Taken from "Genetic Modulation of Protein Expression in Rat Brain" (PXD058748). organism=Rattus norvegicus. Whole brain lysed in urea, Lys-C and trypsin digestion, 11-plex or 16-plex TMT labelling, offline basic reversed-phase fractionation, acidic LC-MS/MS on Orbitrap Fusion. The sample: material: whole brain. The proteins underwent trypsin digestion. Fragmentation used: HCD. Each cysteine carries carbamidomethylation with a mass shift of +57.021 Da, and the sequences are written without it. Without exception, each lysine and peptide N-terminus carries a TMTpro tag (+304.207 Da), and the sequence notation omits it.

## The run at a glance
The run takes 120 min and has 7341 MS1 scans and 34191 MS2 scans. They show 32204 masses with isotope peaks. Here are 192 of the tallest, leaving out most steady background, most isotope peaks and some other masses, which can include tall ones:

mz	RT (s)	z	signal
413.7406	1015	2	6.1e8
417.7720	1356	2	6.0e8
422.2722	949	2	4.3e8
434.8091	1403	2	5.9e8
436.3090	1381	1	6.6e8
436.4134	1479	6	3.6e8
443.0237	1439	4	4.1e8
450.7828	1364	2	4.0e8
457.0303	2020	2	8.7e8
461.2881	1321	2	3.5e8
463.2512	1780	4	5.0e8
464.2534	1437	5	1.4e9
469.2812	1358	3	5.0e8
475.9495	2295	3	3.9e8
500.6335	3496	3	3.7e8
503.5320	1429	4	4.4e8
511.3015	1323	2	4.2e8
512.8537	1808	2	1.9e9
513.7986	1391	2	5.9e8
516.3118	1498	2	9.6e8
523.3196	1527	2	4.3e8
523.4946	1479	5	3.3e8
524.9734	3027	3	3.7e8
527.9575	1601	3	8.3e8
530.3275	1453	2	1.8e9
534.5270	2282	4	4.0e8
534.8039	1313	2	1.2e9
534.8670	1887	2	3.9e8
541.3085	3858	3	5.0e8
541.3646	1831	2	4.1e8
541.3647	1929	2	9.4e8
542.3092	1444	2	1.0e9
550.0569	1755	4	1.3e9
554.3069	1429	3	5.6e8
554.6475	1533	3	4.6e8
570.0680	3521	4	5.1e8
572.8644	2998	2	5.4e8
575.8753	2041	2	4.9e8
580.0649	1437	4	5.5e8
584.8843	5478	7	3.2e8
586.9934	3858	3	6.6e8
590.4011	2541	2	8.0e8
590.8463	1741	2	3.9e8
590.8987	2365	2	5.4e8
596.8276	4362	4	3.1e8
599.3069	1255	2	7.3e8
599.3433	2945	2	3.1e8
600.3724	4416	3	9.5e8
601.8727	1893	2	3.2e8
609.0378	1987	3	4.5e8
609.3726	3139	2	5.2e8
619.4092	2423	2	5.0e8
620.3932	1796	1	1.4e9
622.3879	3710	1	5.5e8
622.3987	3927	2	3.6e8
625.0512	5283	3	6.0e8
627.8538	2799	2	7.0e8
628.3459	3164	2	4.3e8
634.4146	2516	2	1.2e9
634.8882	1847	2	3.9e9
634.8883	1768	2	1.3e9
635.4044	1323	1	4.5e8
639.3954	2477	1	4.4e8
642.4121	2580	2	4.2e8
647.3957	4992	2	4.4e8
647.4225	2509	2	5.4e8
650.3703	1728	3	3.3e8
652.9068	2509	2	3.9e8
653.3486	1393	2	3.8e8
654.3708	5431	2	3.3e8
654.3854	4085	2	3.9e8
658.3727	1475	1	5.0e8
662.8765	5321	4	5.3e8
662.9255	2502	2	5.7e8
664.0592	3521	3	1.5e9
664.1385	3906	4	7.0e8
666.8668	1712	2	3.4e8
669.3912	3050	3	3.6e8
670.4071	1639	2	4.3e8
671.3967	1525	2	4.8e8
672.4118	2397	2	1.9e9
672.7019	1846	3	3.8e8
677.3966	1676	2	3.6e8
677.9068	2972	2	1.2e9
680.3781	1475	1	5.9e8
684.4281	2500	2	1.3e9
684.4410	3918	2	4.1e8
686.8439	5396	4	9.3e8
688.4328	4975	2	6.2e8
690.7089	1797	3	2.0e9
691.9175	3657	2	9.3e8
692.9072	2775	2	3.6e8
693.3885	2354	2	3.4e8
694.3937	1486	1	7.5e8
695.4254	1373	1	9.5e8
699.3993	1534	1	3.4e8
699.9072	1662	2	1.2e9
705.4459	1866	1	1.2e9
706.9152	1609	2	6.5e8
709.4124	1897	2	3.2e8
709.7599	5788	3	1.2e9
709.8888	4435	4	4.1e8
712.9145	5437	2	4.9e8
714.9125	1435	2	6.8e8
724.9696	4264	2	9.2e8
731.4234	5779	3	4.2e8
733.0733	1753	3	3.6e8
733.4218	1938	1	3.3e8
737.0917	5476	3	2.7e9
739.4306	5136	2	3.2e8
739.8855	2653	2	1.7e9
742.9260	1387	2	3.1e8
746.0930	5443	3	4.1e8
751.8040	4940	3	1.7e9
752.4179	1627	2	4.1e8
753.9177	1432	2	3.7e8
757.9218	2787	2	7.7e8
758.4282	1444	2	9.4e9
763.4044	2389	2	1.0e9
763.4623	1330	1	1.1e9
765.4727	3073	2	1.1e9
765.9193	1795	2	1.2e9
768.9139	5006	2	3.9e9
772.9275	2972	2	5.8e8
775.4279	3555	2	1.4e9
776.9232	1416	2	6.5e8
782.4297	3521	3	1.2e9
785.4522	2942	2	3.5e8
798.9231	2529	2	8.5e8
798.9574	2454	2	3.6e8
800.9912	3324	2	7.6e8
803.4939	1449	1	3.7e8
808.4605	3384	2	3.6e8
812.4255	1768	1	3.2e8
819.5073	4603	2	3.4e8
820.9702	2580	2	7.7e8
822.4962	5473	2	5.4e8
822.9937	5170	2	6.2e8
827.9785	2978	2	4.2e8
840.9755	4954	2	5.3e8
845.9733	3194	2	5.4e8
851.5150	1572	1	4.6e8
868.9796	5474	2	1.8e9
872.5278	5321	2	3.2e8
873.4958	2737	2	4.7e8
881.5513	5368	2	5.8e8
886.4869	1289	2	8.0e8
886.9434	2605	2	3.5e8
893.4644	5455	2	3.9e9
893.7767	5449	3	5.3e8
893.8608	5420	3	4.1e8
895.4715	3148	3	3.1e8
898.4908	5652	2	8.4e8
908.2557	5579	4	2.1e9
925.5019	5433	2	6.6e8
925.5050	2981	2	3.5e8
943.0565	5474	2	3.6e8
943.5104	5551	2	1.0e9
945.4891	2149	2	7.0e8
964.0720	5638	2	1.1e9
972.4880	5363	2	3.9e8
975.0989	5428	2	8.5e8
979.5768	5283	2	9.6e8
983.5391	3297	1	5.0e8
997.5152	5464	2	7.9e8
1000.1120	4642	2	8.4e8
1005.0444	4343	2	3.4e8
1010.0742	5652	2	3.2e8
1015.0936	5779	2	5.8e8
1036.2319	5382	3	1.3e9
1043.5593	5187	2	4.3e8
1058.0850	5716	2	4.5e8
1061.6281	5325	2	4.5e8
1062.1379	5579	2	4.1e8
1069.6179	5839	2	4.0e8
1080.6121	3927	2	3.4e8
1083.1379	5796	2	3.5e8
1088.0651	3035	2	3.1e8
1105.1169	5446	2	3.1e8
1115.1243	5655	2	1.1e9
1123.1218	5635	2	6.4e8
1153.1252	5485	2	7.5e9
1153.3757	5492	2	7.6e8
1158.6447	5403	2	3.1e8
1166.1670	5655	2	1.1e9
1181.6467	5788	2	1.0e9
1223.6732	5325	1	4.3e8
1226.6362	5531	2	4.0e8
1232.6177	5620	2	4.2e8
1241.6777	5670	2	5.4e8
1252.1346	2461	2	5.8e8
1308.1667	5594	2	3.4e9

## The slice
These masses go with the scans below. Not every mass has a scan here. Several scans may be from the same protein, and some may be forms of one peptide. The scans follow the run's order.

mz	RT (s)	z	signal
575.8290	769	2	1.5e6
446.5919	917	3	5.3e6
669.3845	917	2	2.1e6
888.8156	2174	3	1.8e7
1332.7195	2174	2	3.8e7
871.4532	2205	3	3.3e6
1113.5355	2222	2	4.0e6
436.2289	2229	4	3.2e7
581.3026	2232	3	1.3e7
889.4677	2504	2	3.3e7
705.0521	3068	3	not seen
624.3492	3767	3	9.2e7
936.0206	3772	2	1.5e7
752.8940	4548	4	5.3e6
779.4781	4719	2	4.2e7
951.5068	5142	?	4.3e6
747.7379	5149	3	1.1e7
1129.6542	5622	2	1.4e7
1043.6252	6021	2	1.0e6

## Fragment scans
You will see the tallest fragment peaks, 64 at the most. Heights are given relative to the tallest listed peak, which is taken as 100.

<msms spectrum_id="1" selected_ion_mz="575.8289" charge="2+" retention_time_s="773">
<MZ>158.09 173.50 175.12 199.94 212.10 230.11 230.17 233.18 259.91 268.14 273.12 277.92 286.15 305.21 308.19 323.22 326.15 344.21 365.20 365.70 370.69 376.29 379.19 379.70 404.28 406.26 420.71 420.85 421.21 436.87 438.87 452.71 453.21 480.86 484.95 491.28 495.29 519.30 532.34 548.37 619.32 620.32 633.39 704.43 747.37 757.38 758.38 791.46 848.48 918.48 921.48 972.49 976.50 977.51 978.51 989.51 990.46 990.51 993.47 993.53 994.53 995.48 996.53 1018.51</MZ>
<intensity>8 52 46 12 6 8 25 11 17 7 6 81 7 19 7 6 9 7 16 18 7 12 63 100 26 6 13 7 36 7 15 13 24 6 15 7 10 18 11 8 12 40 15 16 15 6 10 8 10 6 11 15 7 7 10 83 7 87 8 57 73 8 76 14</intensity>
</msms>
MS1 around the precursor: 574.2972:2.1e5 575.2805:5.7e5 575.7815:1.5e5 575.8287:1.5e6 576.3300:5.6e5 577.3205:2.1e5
Ranking:
* VQTASGQR: 0.90
From: Neurocan core protein (Ncan, P55067)
Labelled peaks:
- y1, 175.12
- b1, 404.28
- tag ion, 305.21
- b4, 704.43
- y7, 747.37
- b3, 633.39
- a1, 376.29
- y6, 619.32
- b2, 532.34
- b6, 848.48
- y1-NH3, 158.09
- b5, 791.46
- y2-NH3, 286.15

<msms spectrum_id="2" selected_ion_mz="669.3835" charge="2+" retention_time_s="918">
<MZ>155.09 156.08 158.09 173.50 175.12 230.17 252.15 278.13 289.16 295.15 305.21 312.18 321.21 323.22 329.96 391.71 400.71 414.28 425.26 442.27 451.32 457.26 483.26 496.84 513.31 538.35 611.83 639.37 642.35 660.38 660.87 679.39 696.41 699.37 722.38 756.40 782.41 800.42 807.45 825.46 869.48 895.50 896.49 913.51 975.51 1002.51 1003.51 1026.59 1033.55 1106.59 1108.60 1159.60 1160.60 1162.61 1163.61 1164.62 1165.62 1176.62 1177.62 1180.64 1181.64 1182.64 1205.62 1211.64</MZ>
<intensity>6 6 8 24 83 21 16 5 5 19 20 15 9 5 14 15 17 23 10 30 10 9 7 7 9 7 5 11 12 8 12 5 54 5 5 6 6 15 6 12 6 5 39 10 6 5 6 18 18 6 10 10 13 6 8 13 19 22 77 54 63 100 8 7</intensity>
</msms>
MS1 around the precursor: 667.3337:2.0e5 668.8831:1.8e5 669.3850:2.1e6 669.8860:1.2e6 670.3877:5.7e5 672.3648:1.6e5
Ranking:
* HAEGTILHR: 0.99
From: Coronin-7 (Coro7, O35828)
Labelled peaks:
- y1, 175.12
- y6, 696.41
- y8, 896.49
- b1, 442.27
- a1, 414.28
- tag ion, 305.21
- y2-NH3, 295.15
- b7, 1026.59
- b5(2+), 400.71
- b5-H2O(2+), 391.71
- b5, 800.42
- y2, 312.18
- y7, 825.46
- b3, 642.35
- p-NH3(2+), 660.87
- y3, 425.26
- b6, 913.51
- b2, 513.31
- b6(2+), 457.26
- y1-NH3, 158.09
- p-H2O(2+), 660.38
- y4, 538.35
- y7-H2O, 807.45
- b5-H2O, 782.41
- b4, 699.37
- b6-H2O, 895.50
- y6-NH3, 679.39

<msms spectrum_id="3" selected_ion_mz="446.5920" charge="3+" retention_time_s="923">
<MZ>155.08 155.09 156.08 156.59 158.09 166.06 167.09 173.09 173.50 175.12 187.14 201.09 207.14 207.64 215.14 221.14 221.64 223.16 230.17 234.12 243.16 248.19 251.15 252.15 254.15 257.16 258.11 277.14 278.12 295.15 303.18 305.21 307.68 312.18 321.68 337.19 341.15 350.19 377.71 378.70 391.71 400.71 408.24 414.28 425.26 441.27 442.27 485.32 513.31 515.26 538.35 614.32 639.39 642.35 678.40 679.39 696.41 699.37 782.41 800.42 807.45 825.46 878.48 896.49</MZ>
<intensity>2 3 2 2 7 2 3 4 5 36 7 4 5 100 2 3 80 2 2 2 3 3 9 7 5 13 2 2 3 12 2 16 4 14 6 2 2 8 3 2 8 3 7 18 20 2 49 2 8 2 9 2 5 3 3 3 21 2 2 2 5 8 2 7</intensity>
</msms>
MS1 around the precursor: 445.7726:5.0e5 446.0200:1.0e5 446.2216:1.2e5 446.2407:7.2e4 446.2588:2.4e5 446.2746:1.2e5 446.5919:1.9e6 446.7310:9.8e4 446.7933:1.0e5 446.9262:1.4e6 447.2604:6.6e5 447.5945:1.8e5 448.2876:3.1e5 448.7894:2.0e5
Same neutral mass as scan 2, at another charge and at about the same time. Shared peaks include that scan's b5(2+), y1, y2, y3, y4, y6, y7 and y8.
Ranking:
* HAEGTILHR: 0.99
From: Coronin-7 (Coro7, O35828)
Labelled peaks:
- b1(2+), 221.64
- b1, 442.27
- y1, 175.12
- y6, 696.41
- y3, 425.26
- a1, 414.28
- tag ion, 305.21
- y2, 312.18
- b2(2+), 257.16
- y2-NH3, 295.15
- y4, 538.35
- LH internal, 251.15
- b5-H2O(2+), 391.71
- b4(2+), 350.19
- y7, 825.46
- b2, 513.31
- TI-CO internal, 187.14
- y3-NH3, 408.24
- y8, 896.49
- y1-NH3, 158.09
- b3(2+), 321.68
- y5, 639.39
- y7-H2O, 807.45
- AE-CO internal, 173.09
- AE internal, 201.09
- b3, 642.35
- y6-H2O, 678.40
- b5(2+), 400.71
- y6-NH3, 679.39
- b5, 800.42
- b4, 699.37
- AEG internal, 258.11
- a2, 485.32
- LH-CO internal, 223.16
- y2(2+), 156.59
- TI internal, 215.14
- b5-H2O, 782.41
- y8-H2O, 878.48

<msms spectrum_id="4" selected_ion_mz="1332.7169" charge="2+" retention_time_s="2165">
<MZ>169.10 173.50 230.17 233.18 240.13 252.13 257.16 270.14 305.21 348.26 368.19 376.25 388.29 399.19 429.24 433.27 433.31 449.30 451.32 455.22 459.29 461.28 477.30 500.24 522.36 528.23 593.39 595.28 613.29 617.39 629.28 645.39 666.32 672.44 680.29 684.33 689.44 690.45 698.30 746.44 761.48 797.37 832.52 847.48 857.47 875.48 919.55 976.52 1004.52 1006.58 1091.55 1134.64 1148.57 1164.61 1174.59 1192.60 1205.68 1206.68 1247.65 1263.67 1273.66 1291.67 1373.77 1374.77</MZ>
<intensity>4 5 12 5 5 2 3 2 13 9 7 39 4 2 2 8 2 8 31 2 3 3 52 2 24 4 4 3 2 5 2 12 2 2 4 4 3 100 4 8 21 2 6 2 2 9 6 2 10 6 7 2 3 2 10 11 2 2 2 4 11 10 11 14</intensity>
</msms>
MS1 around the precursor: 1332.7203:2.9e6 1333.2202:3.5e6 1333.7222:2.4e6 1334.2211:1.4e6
Ranking:
* ATPATEESTVPAAQSSAAPAAK: 0.99
From: CaM kinase-like vesicle-associated protein (Camkv, A0A0G2K1R5)
Labelled peaks:
- y4, 690.45
- b2, 477.30
- b1, 376.25
- y1, 451.32
- y2, 522.36
- y5, 761.48
- y12+i, 1374.77
- tag ion, 305.21
- b4, 645.39
- b9, 1192.60
- b10-H2O, 1273.66
- y12, 1373.77
- b9-H2O, 1174.59
- b7, 1004.52
- b10, 1291.67
- a1, 348.26
- b6, 875.48
- b5, 746.44
- a2, 449.30
- b8, 1091.55
- PAAQ internal, 368.19
- y8, 1006.58
- y6, 832.52
- y7, 919.55
- PAA internal, 240.13
- a4, 617.39
- PATEE internal, 528.23
- y3, 593.39
- PA internal, 169.10
- a10, 1263.67
- b2-H2O, 459.29
- PAAQS internal, 455.22
- y10+i, 1206.68
- TPA internal, 270.14
- PATE internal, 399.19
- y9, 1134.64
- TPA-H2O internal, 252.13
- b6-H2O, 857.47
- y10, 1205.68
- a6, 847.48
- y4-H2O, 672.44
- a9, 1164.61
- y1-H2O, 433.31
- a7, 976.52

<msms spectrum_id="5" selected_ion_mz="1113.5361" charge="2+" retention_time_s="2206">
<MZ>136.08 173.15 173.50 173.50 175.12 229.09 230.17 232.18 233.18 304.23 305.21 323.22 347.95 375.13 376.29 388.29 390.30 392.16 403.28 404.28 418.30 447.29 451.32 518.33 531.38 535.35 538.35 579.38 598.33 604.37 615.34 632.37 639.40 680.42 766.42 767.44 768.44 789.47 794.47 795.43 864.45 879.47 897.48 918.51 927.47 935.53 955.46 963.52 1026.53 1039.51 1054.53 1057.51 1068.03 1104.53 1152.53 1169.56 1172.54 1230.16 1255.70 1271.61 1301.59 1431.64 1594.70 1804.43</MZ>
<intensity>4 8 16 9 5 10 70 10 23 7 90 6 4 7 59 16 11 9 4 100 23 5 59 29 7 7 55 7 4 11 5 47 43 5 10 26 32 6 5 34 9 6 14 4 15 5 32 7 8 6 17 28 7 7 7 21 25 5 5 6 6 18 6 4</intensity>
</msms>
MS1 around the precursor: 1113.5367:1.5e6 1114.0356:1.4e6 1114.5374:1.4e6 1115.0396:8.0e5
Ranking:
* VNNYCVDCEETSK: 0.99
From: Spectrin beta chain (LOC314251, A6HCB4)
Labelled peaks:
- b1, 404.28
- tag ion, 305.21
- y1, 451.32
- a1, 376.29
- y2, 538.35
- b3, 632.37
- y3, 639.40
- b4, 795.43
- b5, 955.46
- y4, 768.44
- b2, 518.33
- y6, 1057.51
- a4, 767.44
- y7, 1172.54
- b7, 1169.56
- y9, 1431.64
- b6, 1054.53
- a5, 927.47
- y5, 897.48
- a3, 604.37
- NN internal, 229.09
- NNY internal, 392.16
- a6, 1026.53
- b7-NH3, 1152.53
- CVD internal, 375.13
- p-H2O(2+), 1104.53
- y8, 1271.61
- y10, 1594.70
- y5-H2O, 879.47
- y6-H2O, 1039.51
- b3-NH3, 615.34
- imm. Y, 136.08

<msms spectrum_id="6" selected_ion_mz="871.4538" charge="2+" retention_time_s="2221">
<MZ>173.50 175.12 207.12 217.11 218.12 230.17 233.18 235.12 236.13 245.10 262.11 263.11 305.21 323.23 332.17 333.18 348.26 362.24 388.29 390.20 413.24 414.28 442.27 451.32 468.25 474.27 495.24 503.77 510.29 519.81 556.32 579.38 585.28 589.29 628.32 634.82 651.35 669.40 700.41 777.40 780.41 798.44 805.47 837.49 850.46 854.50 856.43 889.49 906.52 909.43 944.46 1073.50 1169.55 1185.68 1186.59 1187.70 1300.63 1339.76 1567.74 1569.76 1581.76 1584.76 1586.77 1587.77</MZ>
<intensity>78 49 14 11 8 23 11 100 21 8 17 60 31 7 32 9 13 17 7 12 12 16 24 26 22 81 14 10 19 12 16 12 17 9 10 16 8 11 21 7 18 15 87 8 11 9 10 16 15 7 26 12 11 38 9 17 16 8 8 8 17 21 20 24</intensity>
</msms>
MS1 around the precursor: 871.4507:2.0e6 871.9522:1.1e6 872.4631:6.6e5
Ranking:
* HNLEHAFDVAER: 0.99
From: Spectrin beta chain (LOC314251, A6HCB4)
Labelled peaks:
- y4, 474.27
- y1, 175.12
- tag ion, 305.21
- y8, 944.46
- b1, 442.27
- a1, 414.28
- y11, 1300.63
- b8(2+), 634.82
- b2, 556.32
- b4, 798.44
- y9, 1073.50
- b3, 669.40
- b6(2+), 503.77
- y5, 589.29
- y10, 1186.59

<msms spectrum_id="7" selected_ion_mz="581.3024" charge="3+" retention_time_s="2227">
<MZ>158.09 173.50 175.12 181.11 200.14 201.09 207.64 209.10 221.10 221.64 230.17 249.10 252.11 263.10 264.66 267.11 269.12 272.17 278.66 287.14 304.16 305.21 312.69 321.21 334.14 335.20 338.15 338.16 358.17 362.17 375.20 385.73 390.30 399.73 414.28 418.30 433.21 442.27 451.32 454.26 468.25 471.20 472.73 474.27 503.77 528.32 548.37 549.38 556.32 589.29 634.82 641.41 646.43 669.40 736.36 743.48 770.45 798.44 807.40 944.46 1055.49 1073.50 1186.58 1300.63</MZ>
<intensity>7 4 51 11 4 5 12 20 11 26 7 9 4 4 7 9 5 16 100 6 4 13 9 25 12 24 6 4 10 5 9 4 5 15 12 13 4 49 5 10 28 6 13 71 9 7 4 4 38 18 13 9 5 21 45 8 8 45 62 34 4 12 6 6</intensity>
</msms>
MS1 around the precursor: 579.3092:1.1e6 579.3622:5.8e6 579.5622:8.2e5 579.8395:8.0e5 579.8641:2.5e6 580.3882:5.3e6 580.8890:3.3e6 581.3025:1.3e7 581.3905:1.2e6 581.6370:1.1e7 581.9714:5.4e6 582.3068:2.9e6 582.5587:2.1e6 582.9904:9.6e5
The same neutral mass as scan 6, in a different charge state and at about the same time. Shared peaks include that scan's b8(2+), y1, y4, y5, y8, y9, y10 and y11.
Ranking:
* HNLEHAFDVAER: 0.99
From: Spectrin beta chain (LOC314251, A6HCB4)
Labelled peaks:
- b2(2+), 278.66
- y4, 474.27
- y7, 807.40
- y1, 175.12
- b1, 442.27
- y6, 736.36
- b4, 798.44
- b2, 556.32
- y8, 944.46
- b5(2+), 468.25
- b1(2+), 221.64
- b3(2+), 335.20
- b3, 669.40
- HA internal, 209.10
- y5, 589.29
- b4(2+), 399.73
- y8(2+), 472.73
- b8(2+), 634.82
- tag ion, 305.21
- y9, 1073.50
- AFD internal, 334.14
- a1, 414.28
- HA-CO internal, 181.11
- y3-NH3, 358.17
- y3, 375.20
- a3, 641.41
- EH internal, 267.11
- EH-H2O internal, 249.10
- b6(2+), 503.77
- a4, 770.45
- y1-NH3, 158.09
- a2, 528.32
- y10, 1186.58
- HAFD internal, 471.20
- y2-NH3, 287.14
- y11, 1300.63
- EHA internal, 338.15
- FDV internal, 362.17
- AE internal, 201.09
- y2, 304.16
- FD internal, 263.10
- AFDV internal, 433.21
- y9-H2O, 1055.49

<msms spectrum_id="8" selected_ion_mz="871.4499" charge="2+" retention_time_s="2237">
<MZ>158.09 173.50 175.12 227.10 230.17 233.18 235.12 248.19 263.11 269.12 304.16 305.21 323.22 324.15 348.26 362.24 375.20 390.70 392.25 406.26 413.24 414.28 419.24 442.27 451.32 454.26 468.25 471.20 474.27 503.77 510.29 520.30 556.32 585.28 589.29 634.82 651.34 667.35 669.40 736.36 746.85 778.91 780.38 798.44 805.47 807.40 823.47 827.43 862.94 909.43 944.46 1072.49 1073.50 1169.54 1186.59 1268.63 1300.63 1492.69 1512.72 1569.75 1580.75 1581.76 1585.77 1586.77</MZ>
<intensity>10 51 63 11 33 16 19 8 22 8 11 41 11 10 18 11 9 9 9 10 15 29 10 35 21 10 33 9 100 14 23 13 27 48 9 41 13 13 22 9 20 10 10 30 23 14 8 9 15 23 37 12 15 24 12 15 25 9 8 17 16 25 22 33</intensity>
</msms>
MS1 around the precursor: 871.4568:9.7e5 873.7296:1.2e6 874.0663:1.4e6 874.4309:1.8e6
Same neutral mass as scan 7, in a different charge state and at about the same time. Shared peaks include that scan's y4, y5, y6, y7, y8, y9, y10 and y11.
Ranking:
* HNLEHAFDVAER: 0.99
From: Spectrin beta chain (LOC314251, A6HCB4)
Labelled peaks:
- y4, 474.27
- y1, 175.12
- b8(2+), 634.82
- tag ion, 305.21
- y8, 944.46
- b1, 442.27
- b4, 798.44
- a1, 414.28
- b2, 556.32
- y11, 1300.63
- b3, 669.40
- p-NH3(2+), 862.94
- y9, 1073.50
- b8, 1268.63
- b6(2+), 503.77
- y7, 807.40
- y10, 1186.59
- y2, 304.16
- y1-NH3, 158.09
- y3, 375.20
- HAFD internal, 471.20
- y5, 589.29
- y6, 736.36

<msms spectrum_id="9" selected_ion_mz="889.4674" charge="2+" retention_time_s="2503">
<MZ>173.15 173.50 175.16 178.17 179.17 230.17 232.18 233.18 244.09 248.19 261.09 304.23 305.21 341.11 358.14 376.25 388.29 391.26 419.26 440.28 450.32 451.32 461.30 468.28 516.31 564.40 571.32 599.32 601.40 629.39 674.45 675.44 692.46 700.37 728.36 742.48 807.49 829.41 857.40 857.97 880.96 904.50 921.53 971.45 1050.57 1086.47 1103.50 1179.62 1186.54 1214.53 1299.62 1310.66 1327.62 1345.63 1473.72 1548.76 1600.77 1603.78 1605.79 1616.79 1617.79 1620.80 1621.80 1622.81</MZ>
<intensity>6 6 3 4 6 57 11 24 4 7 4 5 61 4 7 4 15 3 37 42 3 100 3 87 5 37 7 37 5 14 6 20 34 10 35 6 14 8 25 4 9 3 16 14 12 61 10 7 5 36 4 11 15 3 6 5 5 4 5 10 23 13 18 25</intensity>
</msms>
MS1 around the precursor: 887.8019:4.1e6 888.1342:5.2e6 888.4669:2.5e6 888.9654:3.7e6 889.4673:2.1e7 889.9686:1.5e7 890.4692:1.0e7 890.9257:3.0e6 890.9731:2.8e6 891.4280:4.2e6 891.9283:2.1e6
Ranking:
* YMEENDQLK: 0.99
From: B-cell receptor-associated protein (Bcap31, A0A0G2JXK2)
Labelled peaks:
- y1, 451.32
- b1, 468.28
- b6, 1086.47
- tag ion, 305.21
- a1, 440.28
- b2, 599.32
- y2, 564.40
- b7, 1214.53
- b3, 728.36
- y3, 692.46
- b4, 857.40
- y3-NH3, 675.44
- y5, 921.53
- b8, 1327.62
- b5, 971.45
- y4, 807.49
- y6, 1050.57
- y8, 1310.66
- a3, 700.37
- p-NH3(2+), 880.96
- a4, 829.41
- y7, 1179.62
- NDQ internal, 358.14
- a2, 571.32
- y3-H2O, 674.45
- a7, 1186.54
- ME internal, 261.09
- a8, 1299.62
- EN internal, 244.09
- y5-NH3, 904.50

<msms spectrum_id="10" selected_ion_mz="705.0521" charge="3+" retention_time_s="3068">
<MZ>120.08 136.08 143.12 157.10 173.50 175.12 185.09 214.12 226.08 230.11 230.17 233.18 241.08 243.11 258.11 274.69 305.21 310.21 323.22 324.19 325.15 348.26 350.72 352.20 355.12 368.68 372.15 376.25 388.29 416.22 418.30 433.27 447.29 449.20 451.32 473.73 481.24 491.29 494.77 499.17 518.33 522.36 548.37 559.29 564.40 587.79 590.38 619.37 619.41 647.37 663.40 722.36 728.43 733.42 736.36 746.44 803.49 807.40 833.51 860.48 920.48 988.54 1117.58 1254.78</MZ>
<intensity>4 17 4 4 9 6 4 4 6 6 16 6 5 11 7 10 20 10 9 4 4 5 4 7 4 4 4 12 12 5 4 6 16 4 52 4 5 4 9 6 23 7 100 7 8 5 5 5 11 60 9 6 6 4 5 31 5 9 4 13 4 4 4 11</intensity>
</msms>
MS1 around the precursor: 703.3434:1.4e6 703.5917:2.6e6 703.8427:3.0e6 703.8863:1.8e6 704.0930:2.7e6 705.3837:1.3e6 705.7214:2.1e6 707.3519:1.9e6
Ranking:
* AAAEVNQEYGLDPK: 0.99
From: Fumarate hydratase, mitochondrial (Fh, P14408)
Labelled peaks:
- y2, 548.37
- b4, 647.37
- y1, 451.32
- b5, 746.44
- b3, 518.33
- tag ion, 305.21
- imm. Y, 136.08
- b2, 447.29
- b6, 860.48
- b1, 376.25
- NQ internal, 243.11
- y2(2+), 274.69
- y3, 663.40
- QE internal, 258.11
- QE-CO internal, 230.11
- b5-H2O, 728.43
- a1, 348.26
- a4, 619.37
- YGLD internal, 449.20
- NQE internal, 372.15
- y5, 833.51
- b7, 988.54
- VN internal, 214.12
- b8, 1117.58

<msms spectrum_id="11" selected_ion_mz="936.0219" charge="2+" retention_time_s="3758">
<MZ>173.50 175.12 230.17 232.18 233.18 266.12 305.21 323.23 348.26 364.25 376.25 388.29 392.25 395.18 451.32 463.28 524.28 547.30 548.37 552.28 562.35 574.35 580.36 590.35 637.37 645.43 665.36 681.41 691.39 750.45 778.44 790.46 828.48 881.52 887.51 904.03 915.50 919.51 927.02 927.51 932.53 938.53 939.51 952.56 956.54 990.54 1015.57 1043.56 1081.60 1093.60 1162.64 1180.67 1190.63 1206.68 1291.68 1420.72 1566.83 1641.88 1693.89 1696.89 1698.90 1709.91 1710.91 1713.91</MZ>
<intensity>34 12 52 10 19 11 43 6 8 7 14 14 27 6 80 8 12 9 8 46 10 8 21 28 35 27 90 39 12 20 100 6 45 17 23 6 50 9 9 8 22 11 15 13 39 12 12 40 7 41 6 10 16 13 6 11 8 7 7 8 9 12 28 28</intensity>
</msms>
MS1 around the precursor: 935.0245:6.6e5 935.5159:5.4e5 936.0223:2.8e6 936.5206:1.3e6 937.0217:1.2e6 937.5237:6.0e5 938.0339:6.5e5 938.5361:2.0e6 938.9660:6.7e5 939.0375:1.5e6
Ranking:
* SCLLHQFTEK: 0.99
From: Ras-related protein Rab-14 (Rab14, P61107)
Labelled peaks:
- b4, 778.44
- b3, 665.36
- y1, 451.32
- b5, 915.50
- b2, 552.28
- y4, 828.48
- tag ion, 305.21
- y6, 1093.60
- b6, 1043.56
- y5, 956.54
- y3, 681.41
- a3, 637.37
- b1, 392.25
- a5, 887.51
- y2, 580.36
- a4, 750.45
- b7, 1190.63
- y5-NH3, 939.51
- y7, 1206.68
- a6, 1015.57
- a2, 524.28
- y5-H2O, 938.53
- HQ internal, 266.12
- b9, 1420.72
- y2-H2O, 562.35
- y6(2+), 547.30
- p-H2O(2+), 927.02
- p-NH3(2+), 927.51
- a1, 364.25
- a7, 1162.64
- b8, 1291.68

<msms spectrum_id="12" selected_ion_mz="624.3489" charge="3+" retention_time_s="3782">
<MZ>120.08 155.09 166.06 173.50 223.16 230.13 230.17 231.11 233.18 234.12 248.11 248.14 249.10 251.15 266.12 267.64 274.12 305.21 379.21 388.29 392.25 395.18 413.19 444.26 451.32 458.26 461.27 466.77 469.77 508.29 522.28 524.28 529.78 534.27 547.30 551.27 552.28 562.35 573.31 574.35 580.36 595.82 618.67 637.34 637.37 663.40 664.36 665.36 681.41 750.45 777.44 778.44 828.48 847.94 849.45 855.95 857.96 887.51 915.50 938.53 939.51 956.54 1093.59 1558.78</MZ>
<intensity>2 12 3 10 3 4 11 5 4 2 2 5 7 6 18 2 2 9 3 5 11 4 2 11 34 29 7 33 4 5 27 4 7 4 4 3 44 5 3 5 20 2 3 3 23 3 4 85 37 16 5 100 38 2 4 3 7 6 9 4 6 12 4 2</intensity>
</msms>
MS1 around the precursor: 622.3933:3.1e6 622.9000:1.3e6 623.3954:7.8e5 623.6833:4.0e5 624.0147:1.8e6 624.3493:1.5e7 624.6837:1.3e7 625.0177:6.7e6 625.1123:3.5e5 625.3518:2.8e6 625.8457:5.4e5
The same neutral mass as scan 11, in a different charge state and at about the same time. Recurring here: that scan's b5, y1, y2, y3, y4, y5, y6 and y6(2+).
Ranking:
* SCLLHQFTEK: 0.99
From: Ras-related protein Rab-14 (Rab14, P61107)
Labelled peaks:
- b4, 778.44
- b3, 665.36
- b2, 552.28
- y4, 828.48
- y3, 681.41
- y1, 451.32
- b5(2+), 458.26
- b6(2+), 522.28
- a3, 637.37
- y2, 580.36
- HQ internal, 266.12
- a4, 750.45
- y5, 956.54
- b1, 392.25
- b5, 915.50
- tag ion, 305.21
- y5-NH3, 939.51
- a5, 887.51
- LH internal, 251.15
- y2-H2O, 562.35
- a2, 524.28
- y5-H2O, 938.53
- y6(2+), 547.30
- b2-H2O, 534.27
- y6, 1093.59
- y5-H2O(2+), 469.77
- LHQ internal, 379.21
- LH-CO internal, 223.16
- b8-H2O(2+), 637.34
- y3-H2O, 663.40
- p-NH3(3+), 618.67
- CL internal, 274.12
- imm. F, 120.08
- b7(2+), 595.82
- HQF internal, 413.19

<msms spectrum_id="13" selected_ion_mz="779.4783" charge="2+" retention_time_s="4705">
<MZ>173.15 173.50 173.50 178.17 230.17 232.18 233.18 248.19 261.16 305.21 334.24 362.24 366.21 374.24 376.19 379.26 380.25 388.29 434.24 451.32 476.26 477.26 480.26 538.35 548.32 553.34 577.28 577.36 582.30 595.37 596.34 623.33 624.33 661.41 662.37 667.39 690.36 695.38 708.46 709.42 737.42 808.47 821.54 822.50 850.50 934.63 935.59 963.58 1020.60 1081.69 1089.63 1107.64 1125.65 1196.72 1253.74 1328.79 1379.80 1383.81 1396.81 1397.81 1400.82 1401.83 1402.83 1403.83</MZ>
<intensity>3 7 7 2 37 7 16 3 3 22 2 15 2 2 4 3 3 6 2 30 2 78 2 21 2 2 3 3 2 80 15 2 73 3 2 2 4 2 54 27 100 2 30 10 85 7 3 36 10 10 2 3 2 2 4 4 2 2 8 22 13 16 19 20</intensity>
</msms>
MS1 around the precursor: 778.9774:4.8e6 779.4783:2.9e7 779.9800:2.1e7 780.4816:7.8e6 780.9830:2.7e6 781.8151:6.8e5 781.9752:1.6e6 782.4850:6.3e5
Ranking:
* GDFIIIGSK: 0.99
From: Acylglycerol kinase, mitochondrial (Agk, D3Z9L0)
Labelled peaks:
- b4, 737.42
- b5, 850.50
- y3, 595.37
- b2, 477.26
- b3, 624.33
- y4, 708.46
- b6, 963.58
- y5, 821.54
- y1, 451.32
- a4, 709.42
- tag ion, 305.21
- y2, 538.35
- a3, 596.34
- b1, 362.24
- y7, 1081.69
- b7, 1020.60
- a5, 822.50
- y6, 934.63
- DFI internal, 376.19
- a6, 935.59
- FI internal, 261.16
- b8, 1107.64
- y3-H2O, 577.36
- FII internal, 374.24
- b8-H2O, 1089.63
- a1, 334.24
- y8, 1196.72

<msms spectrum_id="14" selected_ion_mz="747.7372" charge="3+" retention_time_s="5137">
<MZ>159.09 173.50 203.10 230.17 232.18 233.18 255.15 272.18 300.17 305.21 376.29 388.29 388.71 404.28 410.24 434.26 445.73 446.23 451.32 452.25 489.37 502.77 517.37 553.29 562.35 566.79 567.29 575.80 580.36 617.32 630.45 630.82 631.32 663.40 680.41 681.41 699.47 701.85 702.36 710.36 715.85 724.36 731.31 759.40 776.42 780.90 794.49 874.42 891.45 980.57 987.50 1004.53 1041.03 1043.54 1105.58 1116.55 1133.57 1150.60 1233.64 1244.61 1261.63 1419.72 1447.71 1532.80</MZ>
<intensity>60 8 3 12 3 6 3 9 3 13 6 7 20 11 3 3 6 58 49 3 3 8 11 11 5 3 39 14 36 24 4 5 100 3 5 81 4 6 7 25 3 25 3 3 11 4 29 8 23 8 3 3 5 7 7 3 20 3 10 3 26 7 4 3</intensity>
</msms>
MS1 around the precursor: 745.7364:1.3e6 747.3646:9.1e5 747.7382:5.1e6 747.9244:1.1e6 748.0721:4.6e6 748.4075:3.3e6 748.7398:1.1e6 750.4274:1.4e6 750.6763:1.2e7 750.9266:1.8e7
Ranking:
* READDLEQWITEK: 0.99
From: Spectrin beta chain (LOC314251, A6HCB4)
Labelled peaks:
- b8(2+), 631.32
- y3, 681.41
- imm. W, 159.09
- b5(2+), 446.23
- y1, 451.32
- b7(2+), 567.29
- y2, 580.36
- y4, 794.49
- b8, 1261.63
- b9(2+), 724.36
- b5, 891.45
- b7, 1133.57
- b4(2+), 388.71
- tag ion, 305.21
- b4, 776.42
- a8, 1233.64
- WI-CO internal, 272.18
- b5-NH3, 874.42
- b6(2+), 502.77
- y5, 980.57
- a7, 1105.58
- a9, 1419.72
- y2-H2O, 562.35
- b9, 1447.71
- b10(2+), 780.90
- b9-NH3(2+), 715.85
- b8-NH3, 1244.61
- b4-NH3, 759.40
- b6, 1004.53
- b6-NH3, 987.50
- b7-NH3, 1116.55
- WI internal, 300.17
- y3-H2O, 663.40

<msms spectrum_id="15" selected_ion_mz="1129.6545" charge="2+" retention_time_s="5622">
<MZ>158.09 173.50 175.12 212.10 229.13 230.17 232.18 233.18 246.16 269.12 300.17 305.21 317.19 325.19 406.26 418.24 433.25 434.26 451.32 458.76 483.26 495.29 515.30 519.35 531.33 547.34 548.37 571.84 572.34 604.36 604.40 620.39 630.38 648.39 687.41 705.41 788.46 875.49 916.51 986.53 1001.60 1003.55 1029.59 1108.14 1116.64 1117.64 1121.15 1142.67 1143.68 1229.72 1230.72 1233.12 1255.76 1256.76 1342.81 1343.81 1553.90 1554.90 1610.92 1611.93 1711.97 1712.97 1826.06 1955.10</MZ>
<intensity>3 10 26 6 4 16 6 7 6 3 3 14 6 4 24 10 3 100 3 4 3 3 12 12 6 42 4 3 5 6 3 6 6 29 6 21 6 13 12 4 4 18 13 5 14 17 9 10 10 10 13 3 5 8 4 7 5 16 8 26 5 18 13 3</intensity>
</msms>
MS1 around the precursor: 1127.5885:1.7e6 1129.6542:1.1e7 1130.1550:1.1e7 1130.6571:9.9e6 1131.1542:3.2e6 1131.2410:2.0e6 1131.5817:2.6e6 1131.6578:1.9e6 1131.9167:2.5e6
Ranking:
* ELTGPNLLIQSTGVLTAAR: 0.99
From: Ecotropic viral integration site 2A (Evi2a, A6HH89)
Labelled peaks:
- b1, 434.26
- b2, 547.34
- b3, 648.39
- y1, 175.12
- a1, 406.26
- b4, 705.41
- y10, 1003.55
- y11+i, 1117.64
- tag ion, 305.21
- y11, 1116.64
- y12+i, 1230.72
- y9, 875.49
- b7, 1029.59
- b6, 916.51
- a2, 519.35
- b8+i, 1143.68
- b8, 1142.67
- y4, 418.24
- y12, 1229.72
- p-NH3(2+), 1121.15
- y16, 1610.92
- y5, 531.33
- a3, 620.39
- PN internal, 212.10
- y8, 788.46
- y7, 687.41
- y3, 317.19
- y2, 246.16
- b3-H2O, 630.38
- y17, 1711.97
- y15, 1553.90
- b9, 1255.76
- PNL internal, 325.19
- y10-NH3, 986.53
- y2-NH3, 229.13
- a7, 1001.60
- y13, 1342.81
- GPN internal, 269.12
- y3-NH3, 300.17
- y1-NH3, 158.09

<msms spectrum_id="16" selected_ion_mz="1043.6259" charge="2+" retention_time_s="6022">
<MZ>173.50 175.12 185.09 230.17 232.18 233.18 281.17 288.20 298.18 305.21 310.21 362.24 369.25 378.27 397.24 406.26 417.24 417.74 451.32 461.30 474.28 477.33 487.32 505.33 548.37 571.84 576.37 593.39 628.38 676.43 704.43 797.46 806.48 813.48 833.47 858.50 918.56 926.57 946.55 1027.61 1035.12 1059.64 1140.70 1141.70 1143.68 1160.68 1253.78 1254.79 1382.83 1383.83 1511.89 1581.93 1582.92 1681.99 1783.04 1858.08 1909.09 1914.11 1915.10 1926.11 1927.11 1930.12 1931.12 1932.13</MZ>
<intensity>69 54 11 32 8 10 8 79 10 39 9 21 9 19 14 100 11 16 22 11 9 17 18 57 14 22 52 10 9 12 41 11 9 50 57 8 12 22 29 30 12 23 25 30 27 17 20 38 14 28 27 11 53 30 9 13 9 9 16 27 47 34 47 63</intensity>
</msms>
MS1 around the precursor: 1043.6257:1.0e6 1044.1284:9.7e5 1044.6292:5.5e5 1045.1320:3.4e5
Ranking:
* TVAQELLTLPSLVELR: 0.99
From: ATP-binding cassette sub-family A member 7 (Abca7, Q7TNJ2)
Labelled peaks:
- b1, 406.26
- y2, 288.20
- b5, 833.47
- b2, 505.33
- y1, 175.12
- b3, 576.37
- y7, 813.48
- b4, 704.43
- tag ion, 305.21
- y9, 1027.61
- y10+i, 1141.70
- b6, 946.55
- y10, 1140.70
- b7, 1059.64
- y8, 926.57
- y11, 1253.78
- a1, 378.27
- b2-H2O, 487.32
- b8, 1160.68
- a2, 477.33
- a3, 548.37
- y12, 1382.83
- PSLV internal, 397.24
- a6, 918.56
- p-NH3(2+), 1035.12
- a4, 676.43
- y14, 1581.93
- PS internal, 185.09
- LPS internal, 298.18

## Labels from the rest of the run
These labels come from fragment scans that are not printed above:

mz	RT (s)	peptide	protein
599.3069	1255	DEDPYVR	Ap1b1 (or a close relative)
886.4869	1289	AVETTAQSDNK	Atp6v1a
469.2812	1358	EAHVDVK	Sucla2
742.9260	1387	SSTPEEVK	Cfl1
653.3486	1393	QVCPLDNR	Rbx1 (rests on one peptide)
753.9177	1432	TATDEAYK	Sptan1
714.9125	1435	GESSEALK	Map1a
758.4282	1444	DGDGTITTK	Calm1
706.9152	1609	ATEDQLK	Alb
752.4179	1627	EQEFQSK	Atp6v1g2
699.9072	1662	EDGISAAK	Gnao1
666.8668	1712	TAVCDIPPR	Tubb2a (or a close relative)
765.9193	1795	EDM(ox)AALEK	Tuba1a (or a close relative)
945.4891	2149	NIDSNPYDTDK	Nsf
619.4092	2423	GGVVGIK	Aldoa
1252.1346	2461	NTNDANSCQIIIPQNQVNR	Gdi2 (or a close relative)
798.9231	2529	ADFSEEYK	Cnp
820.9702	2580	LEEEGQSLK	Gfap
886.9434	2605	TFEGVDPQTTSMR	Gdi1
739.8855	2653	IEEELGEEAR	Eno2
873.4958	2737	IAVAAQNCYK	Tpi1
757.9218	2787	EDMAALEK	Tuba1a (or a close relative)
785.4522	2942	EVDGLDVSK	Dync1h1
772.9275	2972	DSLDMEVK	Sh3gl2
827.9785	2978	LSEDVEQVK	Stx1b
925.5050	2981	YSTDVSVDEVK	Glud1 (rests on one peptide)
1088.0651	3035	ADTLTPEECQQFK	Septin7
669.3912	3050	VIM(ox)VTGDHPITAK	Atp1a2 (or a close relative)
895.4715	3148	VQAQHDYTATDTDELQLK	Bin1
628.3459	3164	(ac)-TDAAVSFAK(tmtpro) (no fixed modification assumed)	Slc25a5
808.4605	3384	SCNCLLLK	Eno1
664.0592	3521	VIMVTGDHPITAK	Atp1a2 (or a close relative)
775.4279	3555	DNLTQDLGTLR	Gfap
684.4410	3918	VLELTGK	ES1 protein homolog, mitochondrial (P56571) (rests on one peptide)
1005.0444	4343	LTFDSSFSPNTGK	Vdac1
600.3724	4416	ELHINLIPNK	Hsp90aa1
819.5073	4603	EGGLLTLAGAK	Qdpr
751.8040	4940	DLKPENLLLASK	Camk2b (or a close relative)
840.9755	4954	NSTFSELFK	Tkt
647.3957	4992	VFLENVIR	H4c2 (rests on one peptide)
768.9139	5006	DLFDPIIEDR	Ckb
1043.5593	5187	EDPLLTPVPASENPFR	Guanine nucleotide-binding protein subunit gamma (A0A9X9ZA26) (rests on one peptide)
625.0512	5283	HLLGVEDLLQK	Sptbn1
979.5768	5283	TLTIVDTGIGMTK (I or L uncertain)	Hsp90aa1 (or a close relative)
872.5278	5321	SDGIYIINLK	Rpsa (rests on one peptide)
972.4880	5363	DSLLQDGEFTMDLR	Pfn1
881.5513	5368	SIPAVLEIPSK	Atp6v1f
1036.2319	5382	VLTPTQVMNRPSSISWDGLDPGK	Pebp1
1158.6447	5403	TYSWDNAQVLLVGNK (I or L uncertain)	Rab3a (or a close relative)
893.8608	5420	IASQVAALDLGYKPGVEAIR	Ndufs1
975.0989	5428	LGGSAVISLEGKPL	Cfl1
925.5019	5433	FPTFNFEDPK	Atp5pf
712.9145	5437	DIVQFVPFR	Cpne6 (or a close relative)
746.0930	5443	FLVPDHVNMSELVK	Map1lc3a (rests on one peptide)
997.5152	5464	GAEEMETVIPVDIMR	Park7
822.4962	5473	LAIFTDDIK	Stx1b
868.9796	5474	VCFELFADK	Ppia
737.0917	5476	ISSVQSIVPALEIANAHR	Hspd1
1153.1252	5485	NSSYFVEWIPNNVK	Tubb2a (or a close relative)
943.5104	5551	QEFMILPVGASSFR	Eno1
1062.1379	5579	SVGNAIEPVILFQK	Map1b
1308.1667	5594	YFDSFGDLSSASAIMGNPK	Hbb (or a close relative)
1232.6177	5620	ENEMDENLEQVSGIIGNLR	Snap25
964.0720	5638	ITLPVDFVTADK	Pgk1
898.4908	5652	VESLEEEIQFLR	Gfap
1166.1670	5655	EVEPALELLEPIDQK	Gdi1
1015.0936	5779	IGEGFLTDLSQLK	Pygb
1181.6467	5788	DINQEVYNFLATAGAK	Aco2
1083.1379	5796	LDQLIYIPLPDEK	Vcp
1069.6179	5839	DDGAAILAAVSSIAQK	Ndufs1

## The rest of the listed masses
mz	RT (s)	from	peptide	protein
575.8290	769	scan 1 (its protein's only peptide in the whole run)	VQTASGQR	Ncan (rests on one peptide)
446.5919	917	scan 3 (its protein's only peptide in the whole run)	HAEGTILHR	Coro7 (rests on one peptide)
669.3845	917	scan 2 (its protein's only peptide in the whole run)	HAEGTILHR	Coro7 (rests on one peptide)
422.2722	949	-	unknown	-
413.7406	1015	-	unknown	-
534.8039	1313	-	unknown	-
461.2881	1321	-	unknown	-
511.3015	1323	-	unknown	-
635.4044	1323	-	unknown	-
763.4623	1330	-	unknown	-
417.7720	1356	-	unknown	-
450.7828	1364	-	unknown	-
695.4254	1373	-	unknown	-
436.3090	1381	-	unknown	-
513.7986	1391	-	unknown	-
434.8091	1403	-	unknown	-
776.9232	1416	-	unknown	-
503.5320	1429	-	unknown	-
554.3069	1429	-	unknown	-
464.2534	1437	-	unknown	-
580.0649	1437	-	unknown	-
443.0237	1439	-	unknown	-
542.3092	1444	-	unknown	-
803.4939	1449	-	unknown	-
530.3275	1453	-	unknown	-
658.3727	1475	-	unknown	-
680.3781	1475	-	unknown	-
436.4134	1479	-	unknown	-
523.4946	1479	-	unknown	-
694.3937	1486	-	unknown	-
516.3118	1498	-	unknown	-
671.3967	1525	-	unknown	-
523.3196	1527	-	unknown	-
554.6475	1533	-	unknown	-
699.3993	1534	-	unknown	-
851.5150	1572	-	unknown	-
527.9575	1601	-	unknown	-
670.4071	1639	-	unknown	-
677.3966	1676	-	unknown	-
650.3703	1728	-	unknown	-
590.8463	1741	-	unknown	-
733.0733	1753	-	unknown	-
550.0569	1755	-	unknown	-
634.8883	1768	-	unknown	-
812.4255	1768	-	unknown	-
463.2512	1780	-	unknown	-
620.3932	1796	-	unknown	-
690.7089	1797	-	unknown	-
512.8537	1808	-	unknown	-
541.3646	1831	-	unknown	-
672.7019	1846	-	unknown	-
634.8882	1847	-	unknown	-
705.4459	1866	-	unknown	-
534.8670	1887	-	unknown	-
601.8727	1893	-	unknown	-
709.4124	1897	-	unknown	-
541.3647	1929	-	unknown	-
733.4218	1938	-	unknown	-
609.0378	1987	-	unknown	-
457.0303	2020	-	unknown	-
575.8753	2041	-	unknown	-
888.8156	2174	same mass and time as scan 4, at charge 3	ATPATEESTVPAAQSSAAPAAK	Camkv
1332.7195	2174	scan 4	ATPATEESTVPAAQSSAAPAAK	Camkv
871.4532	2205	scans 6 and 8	HNLEHAFDVAER	Spectrin beta chain (A6HCB4)
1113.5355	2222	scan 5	VNNYCVDCEETSK	Spectrin beta chain (A6HCB4)
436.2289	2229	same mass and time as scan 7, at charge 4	HNLEHAFDVAER	Spectrin beta chain (A6HCB4)
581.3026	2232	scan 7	HNLEHAFDVAER	Spectrin beta chain (A6HCB4)
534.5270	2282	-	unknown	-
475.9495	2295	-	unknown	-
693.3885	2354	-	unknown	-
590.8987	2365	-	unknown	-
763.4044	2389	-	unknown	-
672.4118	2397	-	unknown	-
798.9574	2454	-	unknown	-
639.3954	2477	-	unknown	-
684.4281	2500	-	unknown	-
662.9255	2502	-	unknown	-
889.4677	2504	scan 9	YMEENDQLK	Bcap31
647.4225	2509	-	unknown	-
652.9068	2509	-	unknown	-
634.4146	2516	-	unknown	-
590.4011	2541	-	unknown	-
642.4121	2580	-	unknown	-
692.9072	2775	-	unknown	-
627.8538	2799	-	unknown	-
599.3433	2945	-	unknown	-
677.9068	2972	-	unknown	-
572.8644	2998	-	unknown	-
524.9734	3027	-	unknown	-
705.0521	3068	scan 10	AAAEVNQEYGLDPK	Fh
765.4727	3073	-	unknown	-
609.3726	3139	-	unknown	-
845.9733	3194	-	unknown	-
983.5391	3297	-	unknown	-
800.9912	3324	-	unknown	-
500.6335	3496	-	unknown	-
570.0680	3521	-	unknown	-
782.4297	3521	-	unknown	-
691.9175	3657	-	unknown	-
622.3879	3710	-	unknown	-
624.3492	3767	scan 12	SCLLHQFTEK	Rab14
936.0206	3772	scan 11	SCLLHQFTEK	Rab14
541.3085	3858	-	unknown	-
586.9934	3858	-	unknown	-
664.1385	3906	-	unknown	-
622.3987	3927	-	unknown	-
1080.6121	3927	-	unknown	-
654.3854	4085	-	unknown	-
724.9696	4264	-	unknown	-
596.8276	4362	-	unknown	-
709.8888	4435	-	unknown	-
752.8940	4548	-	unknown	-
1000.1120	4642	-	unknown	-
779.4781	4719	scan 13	GDFIIIGSK	Agk
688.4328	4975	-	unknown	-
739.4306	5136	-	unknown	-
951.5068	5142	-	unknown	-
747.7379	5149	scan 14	READDLEQWITEK	Spectrin beta chain (A6HCB4)
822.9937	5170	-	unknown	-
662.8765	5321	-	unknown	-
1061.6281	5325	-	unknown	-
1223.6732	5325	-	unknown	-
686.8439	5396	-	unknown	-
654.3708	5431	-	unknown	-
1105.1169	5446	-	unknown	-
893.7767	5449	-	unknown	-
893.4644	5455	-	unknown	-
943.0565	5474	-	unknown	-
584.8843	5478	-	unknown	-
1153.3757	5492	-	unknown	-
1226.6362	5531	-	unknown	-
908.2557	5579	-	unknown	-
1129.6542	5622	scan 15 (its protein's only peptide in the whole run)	ELTGPNLLIQSTGVLTAAR	Evi2a (rests on one peptide)
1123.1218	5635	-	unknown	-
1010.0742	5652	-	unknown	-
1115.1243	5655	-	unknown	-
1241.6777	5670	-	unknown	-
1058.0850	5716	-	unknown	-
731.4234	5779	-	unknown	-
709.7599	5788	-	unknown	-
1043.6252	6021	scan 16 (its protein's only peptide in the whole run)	TVAQELLTLPSLVELR	Abca7 (rests on one peptide)

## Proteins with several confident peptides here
- Scans 5, 6, 7, 8 and 14: 3 peptides of Spectrin beta chain (LOC314251, A6HCB4). These scans cover residues 232-243, 956-968 and 1707-1719 of its 2347 residues.